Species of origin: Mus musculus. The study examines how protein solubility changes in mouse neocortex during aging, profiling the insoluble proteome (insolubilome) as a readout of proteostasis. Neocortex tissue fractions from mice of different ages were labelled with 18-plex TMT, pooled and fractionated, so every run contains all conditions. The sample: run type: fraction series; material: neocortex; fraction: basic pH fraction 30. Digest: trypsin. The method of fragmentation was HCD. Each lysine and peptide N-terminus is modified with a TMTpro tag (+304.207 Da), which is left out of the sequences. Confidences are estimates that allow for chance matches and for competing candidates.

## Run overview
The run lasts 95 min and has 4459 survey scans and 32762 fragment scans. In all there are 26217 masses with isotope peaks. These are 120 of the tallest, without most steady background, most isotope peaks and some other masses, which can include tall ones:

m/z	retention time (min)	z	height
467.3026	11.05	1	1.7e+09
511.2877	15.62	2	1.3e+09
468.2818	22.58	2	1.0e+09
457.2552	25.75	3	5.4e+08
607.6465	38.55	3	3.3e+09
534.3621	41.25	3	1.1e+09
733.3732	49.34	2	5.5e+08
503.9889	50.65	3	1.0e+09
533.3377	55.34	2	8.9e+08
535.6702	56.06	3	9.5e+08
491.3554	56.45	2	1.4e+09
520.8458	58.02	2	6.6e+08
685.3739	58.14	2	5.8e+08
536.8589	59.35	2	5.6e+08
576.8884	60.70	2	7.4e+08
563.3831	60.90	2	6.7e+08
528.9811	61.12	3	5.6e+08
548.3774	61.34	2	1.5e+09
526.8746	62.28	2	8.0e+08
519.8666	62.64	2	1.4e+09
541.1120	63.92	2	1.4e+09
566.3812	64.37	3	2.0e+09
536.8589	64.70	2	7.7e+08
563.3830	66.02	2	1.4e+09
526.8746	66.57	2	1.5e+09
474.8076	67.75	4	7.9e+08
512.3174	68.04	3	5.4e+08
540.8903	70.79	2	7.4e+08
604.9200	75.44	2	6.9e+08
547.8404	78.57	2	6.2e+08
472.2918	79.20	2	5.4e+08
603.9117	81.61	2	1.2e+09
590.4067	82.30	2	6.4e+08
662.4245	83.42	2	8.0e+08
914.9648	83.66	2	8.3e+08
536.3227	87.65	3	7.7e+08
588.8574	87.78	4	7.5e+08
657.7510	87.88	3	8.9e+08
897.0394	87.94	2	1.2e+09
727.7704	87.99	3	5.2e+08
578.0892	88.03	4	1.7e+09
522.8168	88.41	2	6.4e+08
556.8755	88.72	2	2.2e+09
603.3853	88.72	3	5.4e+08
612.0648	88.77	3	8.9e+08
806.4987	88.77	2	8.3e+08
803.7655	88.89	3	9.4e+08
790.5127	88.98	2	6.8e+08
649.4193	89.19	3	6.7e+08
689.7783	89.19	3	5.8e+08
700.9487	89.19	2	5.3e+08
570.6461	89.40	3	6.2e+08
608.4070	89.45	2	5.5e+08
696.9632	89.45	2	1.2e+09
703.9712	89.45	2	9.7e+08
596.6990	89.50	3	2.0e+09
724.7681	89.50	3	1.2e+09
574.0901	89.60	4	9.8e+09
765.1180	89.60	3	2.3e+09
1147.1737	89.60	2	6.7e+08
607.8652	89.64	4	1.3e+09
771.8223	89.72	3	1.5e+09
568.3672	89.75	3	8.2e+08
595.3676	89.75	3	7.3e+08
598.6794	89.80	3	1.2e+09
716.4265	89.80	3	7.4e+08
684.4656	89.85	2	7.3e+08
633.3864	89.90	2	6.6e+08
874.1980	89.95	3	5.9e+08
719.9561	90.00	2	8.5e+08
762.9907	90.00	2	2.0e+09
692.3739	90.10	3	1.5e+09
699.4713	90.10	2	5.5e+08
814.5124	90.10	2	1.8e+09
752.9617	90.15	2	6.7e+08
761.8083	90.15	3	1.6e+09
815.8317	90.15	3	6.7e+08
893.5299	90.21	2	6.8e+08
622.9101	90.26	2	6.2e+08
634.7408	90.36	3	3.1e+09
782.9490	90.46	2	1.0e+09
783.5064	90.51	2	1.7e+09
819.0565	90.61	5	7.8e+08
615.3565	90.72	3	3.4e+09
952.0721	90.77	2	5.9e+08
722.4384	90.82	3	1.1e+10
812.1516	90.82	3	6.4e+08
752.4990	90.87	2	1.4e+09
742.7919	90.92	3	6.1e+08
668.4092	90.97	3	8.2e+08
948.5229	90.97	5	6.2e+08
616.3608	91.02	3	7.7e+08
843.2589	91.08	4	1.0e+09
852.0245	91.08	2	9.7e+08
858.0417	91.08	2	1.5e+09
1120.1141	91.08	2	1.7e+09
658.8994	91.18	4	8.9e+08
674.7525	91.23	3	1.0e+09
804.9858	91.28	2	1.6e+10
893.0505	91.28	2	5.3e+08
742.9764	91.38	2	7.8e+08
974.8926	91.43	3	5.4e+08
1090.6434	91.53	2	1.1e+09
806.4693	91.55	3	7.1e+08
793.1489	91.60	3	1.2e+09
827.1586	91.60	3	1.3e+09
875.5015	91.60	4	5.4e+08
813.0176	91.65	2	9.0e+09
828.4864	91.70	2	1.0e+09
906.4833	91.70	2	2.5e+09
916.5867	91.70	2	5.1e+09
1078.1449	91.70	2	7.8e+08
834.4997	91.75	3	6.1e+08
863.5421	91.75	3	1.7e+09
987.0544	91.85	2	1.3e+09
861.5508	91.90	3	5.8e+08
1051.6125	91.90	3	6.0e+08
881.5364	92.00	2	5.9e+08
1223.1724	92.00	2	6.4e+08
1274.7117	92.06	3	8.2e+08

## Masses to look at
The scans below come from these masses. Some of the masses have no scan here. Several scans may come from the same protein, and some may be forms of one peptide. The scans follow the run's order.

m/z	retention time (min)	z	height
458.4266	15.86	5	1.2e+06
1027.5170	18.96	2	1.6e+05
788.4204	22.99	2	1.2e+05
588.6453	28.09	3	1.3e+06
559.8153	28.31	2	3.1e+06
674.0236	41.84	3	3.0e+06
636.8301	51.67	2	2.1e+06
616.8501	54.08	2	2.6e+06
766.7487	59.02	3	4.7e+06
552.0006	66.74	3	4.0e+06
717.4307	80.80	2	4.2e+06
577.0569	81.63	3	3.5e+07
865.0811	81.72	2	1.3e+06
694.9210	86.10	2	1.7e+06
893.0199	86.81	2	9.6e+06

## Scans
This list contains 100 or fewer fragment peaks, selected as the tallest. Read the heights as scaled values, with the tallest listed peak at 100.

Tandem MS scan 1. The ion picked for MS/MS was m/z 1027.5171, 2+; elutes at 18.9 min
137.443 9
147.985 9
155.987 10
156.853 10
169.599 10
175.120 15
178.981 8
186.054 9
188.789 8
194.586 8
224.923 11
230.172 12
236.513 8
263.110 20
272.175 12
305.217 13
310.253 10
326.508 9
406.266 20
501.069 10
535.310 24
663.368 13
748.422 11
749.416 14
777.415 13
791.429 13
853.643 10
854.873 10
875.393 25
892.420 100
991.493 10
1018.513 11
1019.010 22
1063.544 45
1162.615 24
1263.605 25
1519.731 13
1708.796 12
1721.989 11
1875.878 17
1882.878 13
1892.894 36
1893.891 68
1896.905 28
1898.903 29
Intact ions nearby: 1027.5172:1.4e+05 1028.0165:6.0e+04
Matched peaks: y_1 (175.120) | tag ion (305.217) | b_1 (406.266) | b_2 (535.310) | b_4 (663.368) | b_5 (791.429) | y_9-NH3 (875.393) | y_9 (892.420) | y_10 (991.493) | precursor-H2O 2+ (1018.513) | precursor-NH3 2+ (1019.010) | b_8 (1063.544) | b_9 (1162.615) | y_13 (1263.605) | y_16 (1519.731)
Proposed peptide: TEGAQGSQVPGSSSNSTR (strong)

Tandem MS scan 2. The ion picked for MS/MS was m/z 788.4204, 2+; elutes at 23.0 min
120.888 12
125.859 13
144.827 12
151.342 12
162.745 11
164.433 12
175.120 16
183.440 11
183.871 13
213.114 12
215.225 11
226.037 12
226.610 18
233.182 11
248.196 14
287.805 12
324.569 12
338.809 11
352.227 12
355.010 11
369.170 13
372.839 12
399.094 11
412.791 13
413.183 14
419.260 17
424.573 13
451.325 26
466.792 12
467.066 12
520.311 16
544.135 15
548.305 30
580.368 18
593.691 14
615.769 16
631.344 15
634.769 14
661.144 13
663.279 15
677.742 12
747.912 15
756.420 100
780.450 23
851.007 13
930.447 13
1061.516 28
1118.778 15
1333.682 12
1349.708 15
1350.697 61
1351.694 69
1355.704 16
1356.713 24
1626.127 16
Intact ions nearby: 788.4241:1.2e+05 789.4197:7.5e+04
Matched peaks: b_1 (419.260) | y_1 (451.325) | a_2 (520.311) | b_2 (548.305) | y_2 (580.368) | b_3-CH4SO (631.344) | precursor-CH4SO 2+ (756.420) | y_4 (780.450) | b_7-CH4SO (1061.516)
Proposed peptide: NEM[Oxidation]TAEEK (moderate)

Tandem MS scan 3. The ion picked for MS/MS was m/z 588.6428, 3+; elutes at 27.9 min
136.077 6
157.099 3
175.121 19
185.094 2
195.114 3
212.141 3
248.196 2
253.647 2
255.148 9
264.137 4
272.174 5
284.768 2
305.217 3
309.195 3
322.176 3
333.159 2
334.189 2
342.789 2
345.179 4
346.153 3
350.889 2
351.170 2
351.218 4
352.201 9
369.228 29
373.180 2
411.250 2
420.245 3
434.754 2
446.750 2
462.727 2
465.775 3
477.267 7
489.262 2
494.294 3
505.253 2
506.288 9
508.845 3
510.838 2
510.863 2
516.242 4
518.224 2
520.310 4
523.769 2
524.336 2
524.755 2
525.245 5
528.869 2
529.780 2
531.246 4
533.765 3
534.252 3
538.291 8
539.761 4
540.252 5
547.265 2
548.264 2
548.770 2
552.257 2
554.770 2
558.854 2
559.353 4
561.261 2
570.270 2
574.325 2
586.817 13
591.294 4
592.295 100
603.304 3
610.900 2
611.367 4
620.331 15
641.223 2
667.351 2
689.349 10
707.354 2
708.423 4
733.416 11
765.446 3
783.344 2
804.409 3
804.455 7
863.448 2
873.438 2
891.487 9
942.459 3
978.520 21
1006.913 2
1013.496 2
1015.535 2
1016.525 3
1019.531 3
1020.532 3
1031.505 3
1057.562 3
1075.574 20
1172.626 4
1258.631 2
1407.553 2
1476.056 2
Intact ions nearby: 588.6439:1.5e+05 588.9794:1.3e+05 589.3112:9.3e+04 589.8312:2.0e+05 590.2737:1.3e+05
Matched peaks: int PS-CO (157.099) | y_1 (175.121) | int PS (185.094) | int PP (195.114) | y_4 2+ (253.647) | y_2-NH3 (255.148) | y_2 (272.174) | tag ion (305.217) | y_3-H2O (351.218) | y_3-NH3 (352.201) | y_3 (369.228) | b_1 (420.245) | b_2 (477.267) | y_4-NH3 (489.262) | y_4 (506.288) | y_10-NH3 2+ (529.780) | y_10 2+ (538.291) | y_11 2+ (586.817) | b_3 (592.295) | y_5-NH3 (603.304) | y_5 (620.331) | b_4 (689.349) | y_6 (733.416) | y_7 (804.455) | b_6 (873.438) | y_8 (891.487) | b_7-H2O (942.459) | y_9 (978.520) | b_8-H2O (1013.496) | b_8 (1031.505) | y_10-H2O (1057.562) | y_10 (1075.574) | y_11 (1172.626) | b_10 (1258.631)
Proposed peptide: DGDPPSSALNHPPR (very strong)

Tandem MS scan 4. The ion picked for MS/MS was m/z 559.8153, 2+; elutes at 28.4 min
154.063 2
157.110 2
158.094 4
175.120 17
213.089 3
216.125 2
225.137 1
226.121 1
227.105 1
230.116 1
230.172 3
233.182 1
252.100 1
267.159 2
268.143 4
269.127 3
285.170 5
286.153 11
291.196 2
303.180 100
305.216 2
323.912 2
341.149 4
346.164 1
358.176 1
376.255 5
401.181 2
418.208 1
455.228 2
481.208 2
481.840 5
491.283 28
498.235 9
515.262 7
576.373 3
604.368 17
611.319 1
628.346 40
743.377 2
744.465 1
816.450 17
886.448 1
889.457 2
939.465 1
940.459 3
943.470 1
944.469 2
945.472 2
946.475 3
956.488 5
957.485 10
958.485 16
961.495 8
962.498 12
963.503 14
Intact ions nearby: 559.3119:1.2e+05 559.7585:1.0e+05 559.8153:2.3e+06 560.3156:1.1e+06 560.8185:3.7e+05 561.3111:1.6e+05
Matched peaks: y_1-H2O (157.110) | y_1-NH3 (158.094) | y_1 (175.120) | int PD (213.089) | y_2-H2O (285.170) | y_2-NH3 (286.153) | y_2 (303.180) | tag ion (305.216) | int PDQ (341.149) | b_1 (376.255) | y_3-NH3 (401.181) | y_3 (418.208) | b_2 (491.283) | y_4-NH3 (498.235) | y_4 (515.262) | a_3 (576.373) | b_3 (604.368) | y_5-NH3 (611.319) | y_5 (628.346) | y_6 (743.377) | b_5 (816.450)
Proposed peptide: ADLPDQR (very strong)

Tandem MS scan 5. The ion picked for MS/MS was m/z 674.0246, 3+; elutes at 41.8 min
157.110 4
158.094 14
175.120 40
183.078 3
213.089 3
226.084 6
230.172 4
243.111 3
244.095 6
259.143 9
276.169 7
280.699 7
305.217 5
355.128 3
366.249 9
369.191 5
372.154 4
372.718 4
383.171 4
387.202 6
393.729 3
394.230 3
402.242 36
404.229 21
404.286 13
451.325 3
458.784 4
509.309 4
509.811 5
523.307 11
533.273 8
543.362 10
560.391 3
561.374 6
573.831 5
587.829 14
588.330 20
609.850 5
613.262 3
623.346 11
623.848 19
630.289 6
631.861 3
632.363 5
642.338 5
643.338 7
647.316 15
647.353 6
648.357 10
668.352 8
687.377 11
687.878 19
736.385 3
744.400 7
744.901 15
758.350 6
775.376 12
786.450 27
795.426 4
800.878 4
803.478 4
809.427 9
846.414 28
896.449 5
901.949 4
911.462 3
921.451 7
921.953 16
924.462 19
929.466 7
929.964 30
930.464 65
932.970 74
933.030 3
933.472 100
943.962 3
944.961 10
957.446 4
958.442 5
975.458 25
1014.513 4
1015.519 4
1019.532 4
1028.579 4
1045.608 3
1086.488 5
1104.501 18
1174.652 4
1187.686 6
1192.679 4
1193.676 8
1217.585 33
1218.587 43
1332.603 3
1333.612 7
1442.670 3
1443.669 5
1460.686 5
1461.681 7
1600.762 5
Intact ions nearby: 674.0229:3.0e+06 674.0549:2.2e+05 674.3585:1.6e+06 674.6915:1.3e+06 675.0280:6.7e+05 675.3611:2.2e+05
Matched peaks: y_1-H2O (157.110) | y_1-NH3 (158.094) | y_1 (175.120) | int QN (243.111) | int QD (244.095) | y_2-NH3 (259.143) | y_2 (276.169) | b_2 2+ (280.699) | tag ion (305.217) | int QNE (372.154) | y_3-NH3 (387.202) | b_4-NH3 2+ (393.729) | b_4-NH3 2+ isotope (394.230) | b_4 2+ (402.242) | y_3 (404.229) | b_1 (404.286) | b_5 2+ (458.784) | b_6 2+ (523.307) | y_4 (533.273) | b_2-NH3 (543.362) | b_2 (560.391) | b_7 2+ (587.829) | b_8 2+ (623.346) | y_5-NH3 (630.289) | y_5 (647.316) | precursor-NH3 3+ (668.352) | b_9 2+ (687.377) | b_10 2+ (744.400) | y_6-NH3 (758.350) | y_6 (775.376) | b_4-NH3 (786.450) | b_4 (803.478) | y_7 (846.414) | y_8-H2O (957.446) | y_8 (975.458) | b_6-NH3 (1028.579) | b_6 (1045.608) | y_9-H2O (1086.488) | y_9 (1104.501) | b_7 (1174.652) | y_10 (1217.585) | y_10 isotope (1218.587) | y_11 (1332.603) | y_12-H2O (1442.670) | y_12-H2O isotope (1443.669) | y_12 (1460.686) | y_12 isotope (1461.681)
Proposed peptide: VRQDLEEAQNEQTR (very strong)

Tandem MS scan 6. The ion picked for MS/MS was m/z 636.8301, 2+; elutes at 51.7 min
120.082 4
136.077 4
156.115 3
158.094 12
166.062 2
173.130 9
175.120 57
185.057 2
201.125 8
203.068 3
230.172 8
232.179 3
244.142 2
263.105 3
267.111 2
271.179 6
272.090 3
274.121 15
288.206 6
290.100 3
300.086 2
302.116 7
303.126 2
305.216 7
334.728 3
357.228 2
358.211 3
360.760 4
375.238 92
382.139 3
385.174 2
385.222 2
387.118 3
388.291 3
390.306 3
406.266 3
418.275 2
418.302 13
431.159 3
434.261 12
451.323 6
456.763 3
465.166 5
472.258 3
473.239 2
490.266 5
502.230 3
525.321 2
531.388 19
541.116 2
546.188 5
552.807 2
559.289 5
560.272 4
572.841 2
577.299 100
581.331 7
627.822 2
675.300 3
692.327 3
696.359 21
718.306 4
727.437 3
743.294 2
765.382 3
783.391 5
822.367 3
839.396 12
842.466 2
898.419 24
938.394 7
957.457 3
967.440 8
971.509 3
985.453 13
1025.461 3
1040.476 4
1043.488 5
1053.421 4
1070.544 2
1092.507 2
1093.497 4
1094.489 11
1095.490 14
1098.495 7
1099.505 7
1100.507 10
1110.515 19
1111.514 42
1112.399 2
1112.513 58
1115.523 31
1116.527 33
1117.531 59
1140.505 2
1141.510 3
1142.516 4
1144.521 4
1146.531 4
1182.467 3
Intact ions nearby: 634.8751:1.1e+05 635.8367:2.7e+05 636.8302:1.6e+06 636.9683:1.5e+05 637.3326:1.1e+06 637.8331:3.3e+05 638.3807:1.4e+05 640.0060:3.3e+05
Matched peaks: imm. F (120.082) | y_1-NH3 (158.094) | int SL-CO (173.130) | y_1 (175.120) | int DS-H2O (185.057) | int SL (201.125) | int DS (203.068) | int FD (263.105) | y_2-NH3 (271.179) | int SDS-H2O (272.090) | y_2 (288.206) | int SDS (290.100) | tag ion (305.216) | y_3-H2O (357.228) | y_3-NH3 (358.211) | y_3 (375.238) | a_1 (406.266) | b_1 (434.261) | int FDSD (465.166) | y_4-H2O (472.258) | y_4-NH3 (473.239) | y_4 (490.266) | y_5-H2O (559.289) | y_5-NH3 (560.272) | y_5 (577.299) | b_2 (581.331) | precursor-H2O 2+ (627.822) | y_6-NH3 (675.300) | y_6 (692.327) | b_3 (696.359) | b_4-H2O (765.382) | b_4 (783.391) | y_7-NH3 (822.367) | y_7 (839.396) | b_5 (898.419) | a_6 (957.457) | b_6-H2O (967.440) | b_6 (985.453)
Proposed peptide: EFDSDSLR (very strong)

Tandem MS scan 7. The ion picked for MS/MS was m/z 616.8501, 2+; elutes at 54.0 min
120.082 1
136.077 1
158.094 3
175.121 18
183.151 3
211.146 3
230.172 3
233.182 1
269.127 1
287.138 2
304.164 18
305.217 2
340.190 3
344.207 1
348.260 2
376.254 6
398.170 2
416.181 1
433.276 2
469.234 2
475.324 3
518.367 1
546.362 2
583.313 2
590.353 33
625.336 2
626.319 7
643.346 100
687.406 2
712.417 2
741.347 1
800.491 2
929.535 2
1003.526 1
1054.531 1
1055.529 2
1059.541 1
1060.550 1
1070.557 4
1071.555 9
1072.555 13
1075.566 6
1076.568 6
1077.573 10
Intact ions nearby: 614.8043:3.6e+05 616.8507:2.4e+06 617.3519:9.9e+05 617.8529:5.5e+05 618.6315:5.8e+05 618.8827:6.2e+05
Matched peaks: y_1-NH3 (158.094) | y_1 (175.121) | int PL-CO (183.151) | int PL (211.146) | y_2-NH3 (287.138) | y_2 (304.164) | tag ion (305.217) | int PLE (340.190) | a_1 (348.260) | b_1 (376.254) | y_3-NH3 (416.181) | int PLEE (469.234) | b_2 (475.324) | b_3 (590.353) | y_5-H2O (625.336) | y_5-NH3 (626.319) | y_5 (643.346) | b_4 (687.406) | y_6-NH3 (741.347) | b_5 (800.491) | b_6 (929.535)
Proposed peptide: AVDPLEER (very strong)

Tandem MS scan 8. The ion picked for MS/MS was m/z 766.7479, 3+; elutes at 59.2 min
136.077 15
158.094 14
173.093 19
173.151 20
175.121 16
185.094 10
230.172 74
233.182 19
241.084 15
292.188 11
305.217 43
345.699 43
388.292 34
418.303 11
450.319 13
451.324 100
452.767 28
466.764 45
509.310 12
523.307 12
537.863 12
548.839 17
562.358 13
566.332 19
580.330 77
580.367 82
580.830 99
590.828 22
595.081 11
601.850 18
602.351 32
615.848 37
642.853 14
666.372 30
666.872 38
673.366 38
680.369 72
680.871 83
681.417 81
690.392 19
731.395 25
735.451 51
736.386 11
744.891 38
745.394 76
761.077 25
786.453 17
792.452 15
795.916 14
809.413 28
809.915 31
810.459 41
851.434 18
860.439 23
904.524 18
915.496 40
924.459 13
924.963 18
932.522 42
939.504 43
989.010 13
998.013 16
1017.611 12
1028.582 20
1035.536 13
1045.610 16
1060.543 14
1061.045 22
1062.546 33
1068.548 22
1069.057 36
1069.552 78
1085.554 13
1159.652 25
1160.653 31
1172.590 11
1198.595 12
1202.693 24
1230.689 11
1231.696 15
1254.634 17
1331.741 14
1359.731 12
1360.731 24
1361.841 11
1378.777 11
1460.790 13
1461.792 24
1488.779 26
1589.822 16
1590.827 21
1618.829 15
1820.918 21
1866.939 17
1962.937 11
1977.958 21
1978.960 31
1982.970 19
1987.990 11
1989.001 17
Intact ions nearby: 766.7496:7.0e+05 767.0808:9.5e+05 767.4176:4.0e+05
Matched peaks: tag ion (305.217) | b_3 2+ (345.699) | y_1 (451.324) | b_5 2+ (466.764) | b_6 2+ (523.307) | y_2-H2O (562.358) | b_7 2+ (580.330) | y_2 (580.367) | b_7 2+ isotope (580.830) | b_8 2+ (615.848) | b_3-NH3 (673.366) | b_9 2+ (680.369) | b_9 2+ isotope (680.871) | y_3 (681.417) | b_3 (690.392) | b_10 2+ (744.891) | precursor-NH3 3+ (761.077) | b_4-NH3 (786.453) | y_4-H2O (792.452) | y_11-H2O 2+ (795.916) | b_11 2+ (809.413) | b_11 2+ isotope (809.915) | y_4 (810.459) | a_5 (904.524) | b_5-NH3 (915.496) | b_13 2+ (924.459) | b_13 2+ isotope (924.963) | b_5 (932.522) | y_5 (939.504) | a_6 (1017.611) | b_6-NH3 (1028.582) | b_6 (1045.610) | y_6 (1068.548) | b_7 (1159.652) | b_7 isotope (1160.653) | a_8 (1202.693) | b_8 (1230.689) | b_8 isotope (1231.696) | a_9 (1331.741) | b_9 (1359.731) | b_10 (1488.779) | y_11-H2O (1590.827)
Proposed peptide: NRDLEINAEEETEK (very strong)

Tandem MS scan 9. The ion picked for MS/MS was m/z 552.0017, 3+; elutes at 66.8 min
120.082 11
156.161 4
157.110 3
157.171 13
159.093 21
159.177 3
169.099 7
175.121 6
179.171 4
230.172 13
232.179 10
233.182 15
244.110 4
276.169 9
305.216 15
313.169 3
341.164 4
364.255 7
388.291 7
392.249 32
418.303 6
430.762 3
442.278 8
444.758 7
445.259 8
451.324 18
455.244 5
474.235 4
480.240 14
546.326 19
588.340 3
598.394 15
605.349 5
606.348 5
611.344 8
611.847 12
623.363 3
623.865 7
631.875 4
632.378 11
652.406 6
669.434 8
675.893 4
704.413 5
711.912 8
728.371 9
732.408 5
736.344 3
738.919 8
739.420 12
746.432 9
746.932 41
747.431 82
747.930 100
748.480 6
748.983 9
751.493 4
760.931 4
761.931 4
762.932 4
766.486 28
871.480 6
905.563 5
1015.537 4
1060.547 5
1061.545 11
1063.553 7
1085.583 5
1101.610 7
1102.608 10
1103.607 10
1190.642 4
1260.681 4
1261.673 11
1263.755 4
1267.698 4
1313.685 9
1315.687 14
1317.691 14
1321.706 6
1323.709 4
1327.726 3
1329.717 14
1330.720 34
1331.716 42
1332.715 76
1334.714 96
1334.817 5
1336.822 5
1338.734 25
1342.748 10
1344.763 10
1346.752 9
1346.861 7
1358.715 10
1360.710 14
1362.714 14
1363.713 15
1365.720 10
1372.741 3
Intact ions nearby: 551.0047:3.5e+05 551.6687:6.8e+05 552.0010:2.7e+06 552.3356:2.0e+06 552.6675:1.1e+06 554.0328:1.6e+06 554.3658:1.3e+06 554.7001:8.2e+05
Matched peaks: imm. F (120.082) | imm. W (159.093) | tag ion (305.216) | a_1 (364.255) | b_1 (392.249) | b_5 2+ (444.758) | b_5 2+ isotope (445.259) | y_1 (451.324) | b_3 (546.326) | y_2 (598.394) | y_8-NH3 2+ (623.363) | y_8 2+ (631.875) | y_3-NH3 (652.406) | y_3 (669.434) | a_4 (704.413) | b_4 (732.408) | y_4-H2O (748.480) | y_4 (766.486) | b_5-NH3 (871.480) | y_5-NH3 (905.563)
Proposed peptide: SPGWRPAFK (very strong)

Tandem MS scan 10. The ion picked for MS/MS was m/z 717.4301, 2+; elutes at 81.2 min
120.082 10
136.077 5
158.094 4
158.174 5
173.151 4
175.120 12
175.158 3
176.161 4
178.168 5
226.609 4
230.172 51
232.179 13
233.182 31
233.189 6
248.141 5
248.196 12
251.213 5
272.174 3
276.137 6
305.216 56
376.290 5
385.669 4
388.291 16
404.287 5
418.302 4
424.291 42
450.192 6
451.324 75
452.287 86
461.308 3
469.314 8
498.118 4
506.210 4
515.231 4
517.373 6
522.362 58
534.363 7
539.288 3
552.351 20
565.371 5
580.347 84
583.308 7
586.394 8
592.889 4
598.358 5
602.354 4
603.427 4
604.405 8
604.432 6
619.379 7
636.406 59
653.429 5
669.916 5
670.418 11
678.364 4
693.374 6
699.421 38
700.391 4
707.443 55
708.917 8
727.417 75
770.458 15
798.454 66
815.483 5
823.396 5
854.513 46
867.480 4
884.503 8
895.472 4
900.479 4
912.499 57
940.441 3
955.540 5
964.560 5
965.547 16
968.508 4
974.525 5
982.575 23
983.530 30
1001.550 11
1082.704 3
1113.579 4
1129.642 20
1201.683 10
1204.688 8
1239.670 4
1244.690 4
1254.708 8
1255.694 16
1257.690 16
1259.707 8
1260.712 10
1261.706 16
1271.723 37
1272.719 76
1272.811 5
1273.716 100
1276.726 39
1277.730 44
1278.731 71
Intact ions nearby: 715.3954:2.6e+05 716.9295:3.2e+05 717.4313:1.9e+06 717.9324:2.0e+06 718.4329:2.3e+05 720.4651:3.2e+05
Matched peaks: imm. F (120.082) | int QF-CO (248.141) | int QF (276.137) | tag ion (305.216) | a_1 (424.291) | y_1 (451.324) | b_1 (452.287) | y_2 (522.362) | a_2 (552.351) | b_2 (580.347) | y_3-NH3 (619.379) | y_3 (636.406) | a_3 (699.421) | y_4 (707.443) | precursor-NH3 2+ (708.917) | b_3 (727.417) | a_4 (770.458) | b_4 (798.454) | y_5 (854.513) | a_5 (884.503) | b_5-NH3 (895.472) | b_5 (912.499) | a_6 (955.540) | y_6-NH3 (965.547) | y_6 (982.575) | b_6 (983.530)
Proposed peptide: FQFANAK (very strong)

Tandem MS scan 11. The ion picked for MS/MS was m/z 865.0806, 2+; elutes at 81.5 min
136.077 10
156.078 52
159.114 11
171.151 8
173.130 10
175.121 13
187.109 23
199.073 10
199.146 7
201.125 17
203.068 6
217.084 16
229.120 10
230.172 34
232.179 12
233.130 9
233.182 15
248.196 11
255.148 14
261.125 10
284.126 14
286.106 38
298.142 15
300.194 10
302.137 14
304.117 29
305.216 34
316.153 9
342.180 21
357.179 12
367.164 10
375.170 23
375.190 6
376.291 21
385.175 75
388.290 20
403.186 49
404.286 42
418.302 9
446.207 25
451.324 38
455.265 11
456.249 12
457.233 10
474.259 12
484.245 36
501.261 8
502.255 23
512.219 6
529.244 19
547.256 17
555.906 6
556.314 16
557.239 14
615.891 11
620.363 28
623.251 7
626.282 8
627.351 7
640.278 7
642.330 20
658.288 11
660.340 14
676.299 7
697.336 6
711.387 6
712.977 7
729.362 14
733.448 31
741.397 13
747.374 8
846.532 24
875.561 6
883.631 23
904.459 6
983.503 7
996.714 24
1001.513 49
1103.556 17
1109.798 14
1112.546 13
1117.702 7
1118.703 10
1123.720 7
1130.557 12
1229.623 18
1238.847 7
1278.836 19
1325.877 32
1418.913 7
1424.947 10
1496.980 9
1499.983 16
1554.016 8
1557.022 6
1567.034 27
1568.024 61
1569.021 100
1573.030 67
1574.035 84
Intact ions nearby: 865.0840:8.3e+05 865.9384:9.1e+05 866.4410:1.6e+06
Matched peaks: tag ion (305.216) | a_1 (376.291) | b_1 (404.286) | y_1 (451.324) | b_3 (620.363) | b_4 (733.448) | b_5 (846.532) | y_2 (883.631) | y_3 (996.714) | y_4 (1109.798) | y_5 (1238.847) | b_6 (1278.836) | y_6 (1325.877)
Proposed peptide: VSEILKK (strong) / VSEIIKK (very weak)
I/L variants: identical fragment masses.

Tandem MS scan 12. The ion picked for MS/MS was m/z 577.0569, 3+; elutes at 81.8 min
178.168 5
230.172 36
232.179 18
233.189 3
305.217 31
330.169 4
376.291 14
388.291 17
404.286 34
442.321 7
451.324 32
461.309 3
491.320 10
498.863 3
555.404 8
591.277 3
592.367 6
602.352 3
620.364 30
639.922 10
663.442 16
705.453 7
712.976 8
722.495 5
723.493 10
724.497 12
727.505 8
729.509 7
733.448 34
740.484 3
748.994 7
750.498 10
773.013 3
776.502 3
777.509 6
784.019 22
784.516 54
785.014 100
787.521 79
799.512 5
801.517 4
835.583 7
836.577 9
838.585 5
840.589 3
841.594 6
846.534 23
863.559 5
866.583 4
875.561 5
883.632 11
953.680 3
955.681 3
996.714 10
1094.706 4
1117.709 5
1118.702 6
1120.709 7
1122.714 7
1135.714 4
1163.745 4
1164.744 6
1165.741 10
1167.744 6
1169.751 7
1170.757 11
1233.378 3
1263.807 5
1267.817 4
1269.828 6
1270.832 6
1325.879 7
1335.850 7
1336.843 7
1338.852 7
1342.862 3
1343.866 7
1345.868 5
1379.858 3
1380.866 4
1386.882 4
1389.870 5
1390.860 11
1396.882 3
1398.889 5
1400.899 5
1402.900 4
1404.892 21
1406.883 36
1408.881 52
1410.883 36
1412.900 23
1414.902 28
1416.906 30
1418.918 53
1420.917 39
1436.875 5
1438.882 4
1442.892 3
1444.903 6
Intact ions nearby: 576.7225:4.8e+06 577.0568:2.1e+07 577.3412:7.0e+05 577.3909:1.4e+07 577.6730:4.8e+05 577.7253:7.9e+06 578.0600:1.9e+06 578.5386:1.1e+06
Same neutral mass as scan 11, in a different charge state and at about the same time. The peaks in common include that scan's b_1, b_3, b_4, b_5, y_1, y_2, y_3 and y_6.
Matched peaks: tag ion (305.217) | int SEI (330.169) | a_1 (376.291) | b_1 (404.286) | y_2 2+ (442.321) | y_1 (451.324) | b_2 (491.320) | y_3 2+ (498.863) | y_4 2+ (555.404) | a_3 (592.367) | b_3-H2O (602.352) | b_3 (620.364) | b_6 2+ (639.922) | y_6 2+ (663.442) | a_4 (705.453) | b_4 (733.448) | b_5 (846.534) | y_2 (883.632) | y_3 (996.714) | y_6 (1325.879)
Proposed peptide: VSEILKK (strong) / VSEIIKK (very weak)
I/L variants: identical fragment masses.

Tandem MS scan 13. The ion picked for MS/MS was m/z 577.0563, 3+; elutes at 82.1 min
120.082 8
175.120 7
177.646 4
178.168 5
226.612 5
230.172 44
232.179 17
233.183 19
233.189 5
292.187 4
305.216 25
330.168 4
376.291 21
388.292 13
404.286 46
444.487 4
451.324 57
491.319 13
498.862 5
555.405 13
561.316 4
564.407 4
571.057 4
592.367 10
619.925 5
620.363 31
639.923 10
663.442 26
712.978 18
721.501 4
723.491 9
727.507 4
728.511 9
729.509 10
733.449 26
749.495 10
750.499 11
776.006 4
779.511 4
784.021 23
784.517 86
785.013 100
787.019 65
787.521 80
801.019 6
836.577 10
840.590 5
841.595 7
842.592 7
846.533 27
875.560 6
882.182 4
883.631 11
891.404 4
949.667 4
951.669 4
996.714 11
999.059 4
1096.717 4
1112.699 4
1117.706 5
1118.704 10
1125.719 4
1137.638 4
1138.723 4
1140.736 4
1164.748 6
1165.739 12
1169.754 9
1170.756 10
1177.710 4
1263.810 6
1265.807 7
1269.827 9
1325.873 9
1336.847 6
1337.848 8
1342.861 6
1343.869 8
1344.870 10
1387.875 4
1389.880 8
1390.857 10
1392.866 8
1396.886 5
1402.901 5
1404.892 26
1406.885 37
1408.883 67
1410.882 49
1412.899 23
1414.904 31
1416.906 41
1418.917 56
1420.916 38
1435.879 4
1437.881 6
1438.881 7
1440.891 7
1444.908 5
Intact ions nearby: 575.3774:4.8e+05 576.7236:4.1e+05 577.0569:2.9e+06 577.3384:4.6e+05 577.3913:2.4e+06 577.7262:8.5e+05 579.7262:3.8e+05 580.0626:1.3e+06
Same neutral mass as scan 11, in a different charge state. Recurring here: that scan's b_1, b_3, b_4, b_5, y_1, y_2, y_3 and y_6.
Matched peaks: tag ion (305.216) | int SEI (330.168) | a_1 (376.291) | b_1 (404.286) | y_1 (451.324) | b_2 (491.319) | y_3 2+ (498.862) | y_4 2+ (555.405) | precursor-H2O 3+ (571.057) | a_3 (592.367) | y_5 2+ (619.925) | b_3 (620.363) | b_6 2+ (639.923) | y_6 2+ (663.442) | b_4 (733.449) | b_5 (846.533) | y_2 (883.631) | y_3 (996.714) | y_6 (1325.873)
Proposed peptide: VSEILKK (strong) / VSEIIKK (very weak)
I/L variants: identical fragment masses.

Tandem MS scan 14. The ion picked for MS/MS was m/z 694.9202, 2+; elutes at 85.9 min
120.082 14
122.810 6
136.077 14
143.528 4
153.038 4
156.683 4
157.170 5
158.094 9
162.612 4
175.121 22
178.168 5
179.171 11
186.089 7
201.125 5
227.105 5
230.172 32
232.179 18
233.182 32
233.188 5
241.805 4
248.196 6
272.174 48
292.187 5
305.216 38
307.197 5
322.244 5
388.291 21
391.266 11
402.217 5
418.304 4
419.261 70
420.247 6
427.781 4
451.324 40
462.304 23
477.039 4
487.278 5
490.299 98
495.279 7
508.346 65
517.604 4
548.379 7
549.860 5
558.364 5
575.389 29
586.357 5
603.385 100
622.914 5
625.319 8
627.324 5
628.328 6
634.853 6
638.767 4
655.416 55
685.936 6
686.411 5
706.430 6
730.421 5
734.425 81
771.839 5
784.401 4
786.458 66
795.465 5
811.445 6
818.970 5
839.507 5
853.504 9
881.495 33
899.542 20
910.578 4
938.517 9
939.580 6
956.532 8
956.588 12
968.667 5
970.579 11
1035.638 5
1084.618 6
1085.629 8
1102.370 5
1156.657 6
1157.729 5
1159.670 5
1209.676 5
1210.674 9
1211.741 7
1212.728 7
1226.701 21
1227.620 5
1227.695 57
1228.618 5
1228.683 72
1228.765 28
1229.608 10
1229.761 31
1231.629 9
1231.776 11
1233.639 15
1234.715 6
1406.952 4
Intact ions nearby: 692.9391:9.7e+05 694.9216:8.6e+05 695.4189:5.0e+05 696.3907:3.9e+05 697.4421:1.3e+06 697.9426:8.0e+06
Matched peaks: imm. F (120.082) | tag ion (305.216) | a_1 (391.266) | b_1 (419.261) | y_1 (451.324) | a_2 (462.304) | b_2 (490.299) | y_2 (508.346) | a_3 (575.389) | b_3-NH3 (586.357) | b_3 (603.385) | y_3 (655.416) | precursor-NH3 2+ (686.411) | a_4 (706.430) | b_4 (734.425) | y_4 (786.458) | a_5 (853.504) | b_5 (881.495) | y_5 (899.542) | b_6 (938.517) | y_6 (970.579)
Proposed peptide: NAIMFGK (very strong)

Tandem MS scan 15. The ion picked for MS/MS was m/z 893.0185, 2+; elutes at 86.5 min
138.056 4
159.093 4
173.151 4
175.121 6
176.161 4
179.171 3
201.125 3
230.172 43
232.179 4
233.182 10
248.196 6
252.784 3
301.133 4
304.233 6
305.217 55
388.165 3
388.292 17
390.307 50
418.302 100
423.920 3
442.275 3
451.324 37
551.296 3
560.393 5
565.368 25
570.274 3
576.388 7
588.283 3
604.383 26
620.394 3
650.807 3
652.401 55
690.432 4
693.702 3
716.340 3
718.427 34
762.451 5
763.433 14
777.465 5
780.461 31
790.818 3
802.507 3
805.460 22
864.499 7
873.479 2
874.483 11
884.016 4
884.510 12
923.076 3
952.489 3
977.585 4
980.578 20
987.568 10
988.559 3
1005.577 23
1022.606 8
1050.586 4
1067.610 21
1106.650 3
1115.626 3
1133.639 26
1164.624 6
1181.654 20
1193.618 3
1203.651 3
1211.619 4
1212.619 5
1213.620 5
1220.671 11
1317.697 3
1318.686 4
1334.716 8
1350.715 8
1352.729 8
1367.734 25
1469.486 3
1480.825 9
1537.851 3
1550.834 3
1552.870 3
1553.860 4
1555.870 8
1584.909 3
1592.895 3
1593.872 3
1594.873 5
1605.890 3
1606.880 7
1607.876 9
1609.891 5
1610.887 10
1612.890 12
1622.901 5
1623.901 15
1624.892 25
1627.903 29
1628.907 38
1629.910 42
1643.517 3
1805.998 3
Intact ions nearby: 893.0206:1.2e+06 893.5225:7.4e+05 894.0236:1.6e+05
Matched peaks: imm. W (159.093) | int SL (201.125) | int WN (301.133) | tag ion (305.217) | int WNS (388.165) | a_1 (390.307) | b_1 (418.302) | y_1 (451.324) | y_2 (565.368) | a_2 (576.388) | b_2 (604.383) | y_3 (652.401) | a_3 (690.432) | b_3 (718.427) | y_4-H2O (762.451) | y_4-NH3 (763.433) | a_4 (777.465) | y_4 (780.461) | b_4 (805.460) | b_5-H2O (874.483) | precursor-H2O 2+ (884.016) | precursor-NH3 2+ (884.510) | a_6 (977.585) | y_6 (980.578) | b_6-H2O (987.568) | b_6-NH3 (988.559) | b_6 (1005.577) | y_7-NH3 (1050.586) | y_7 (1067.610) | b_7-H2O (1115.626) | b_7 (1133.639) | y_8-NH3 (1164.624) | y_8 (1181.654) | b_8-NH3 (1203.651) | b_8 (1220.671) | b_9-NH3 (1317.697) | b_9 (1334.716) | y_9-NH3 (1350.715) | y_9 (1367.734)
Proposed peptide: IWNSSLQSNK (very strong)

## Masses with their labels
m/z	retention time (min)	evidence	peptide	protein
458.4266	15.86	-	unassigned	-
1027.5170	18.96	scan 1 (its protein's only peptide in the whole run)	TEGAQGSQVPGSSSNSTR	Peak1 (rests on one peptide)
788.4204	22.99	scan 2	NEM[Oxidation]TAEEK (uncertain)	Supt16, if the peptide is right
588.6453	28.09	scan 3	DGDPPSSALNHPPR	Ank3
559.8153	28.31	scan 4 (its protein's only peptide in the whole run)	ADLPDQR	Rab27b (rests on one peptide)
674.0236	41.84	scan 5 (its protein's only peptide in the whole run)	VRQDLEEAQNEQTR	Kif3c (rests on one peptide)
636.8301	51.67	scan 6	EFDSDSLR	Ank3
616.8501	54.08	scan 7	AVDPLEER	Ank3
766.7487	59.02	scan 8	NRDLEINAEEETEK	Ank3
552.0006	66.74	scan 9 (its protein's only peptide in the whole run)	SPGWRPAFK	Slc12a2 (rests on one peptide)
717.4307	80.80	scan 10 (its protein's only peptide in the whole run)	FQFANAK	Enpep (rests on one peptide)
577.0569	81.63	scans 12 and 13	VSEILKK	Ank3
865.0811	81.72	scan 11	VSEILKK	Ank3
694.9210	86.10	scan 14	NAIMFGK	Supt16
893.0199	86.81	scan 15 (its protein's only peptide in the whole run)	IWNSSLQSNK	Crat (rests on one peptide)

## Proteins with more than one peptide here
- Scans 3, 6, 7, 8, 11, 12 and 13: 5 peptides of 480-kDa ankyrinG (Ank3, W6PPR4). These scans cover residues 11-24, 954-961, 1957-1963, 2761-2768 and 2927-2940 of its 4332 residues.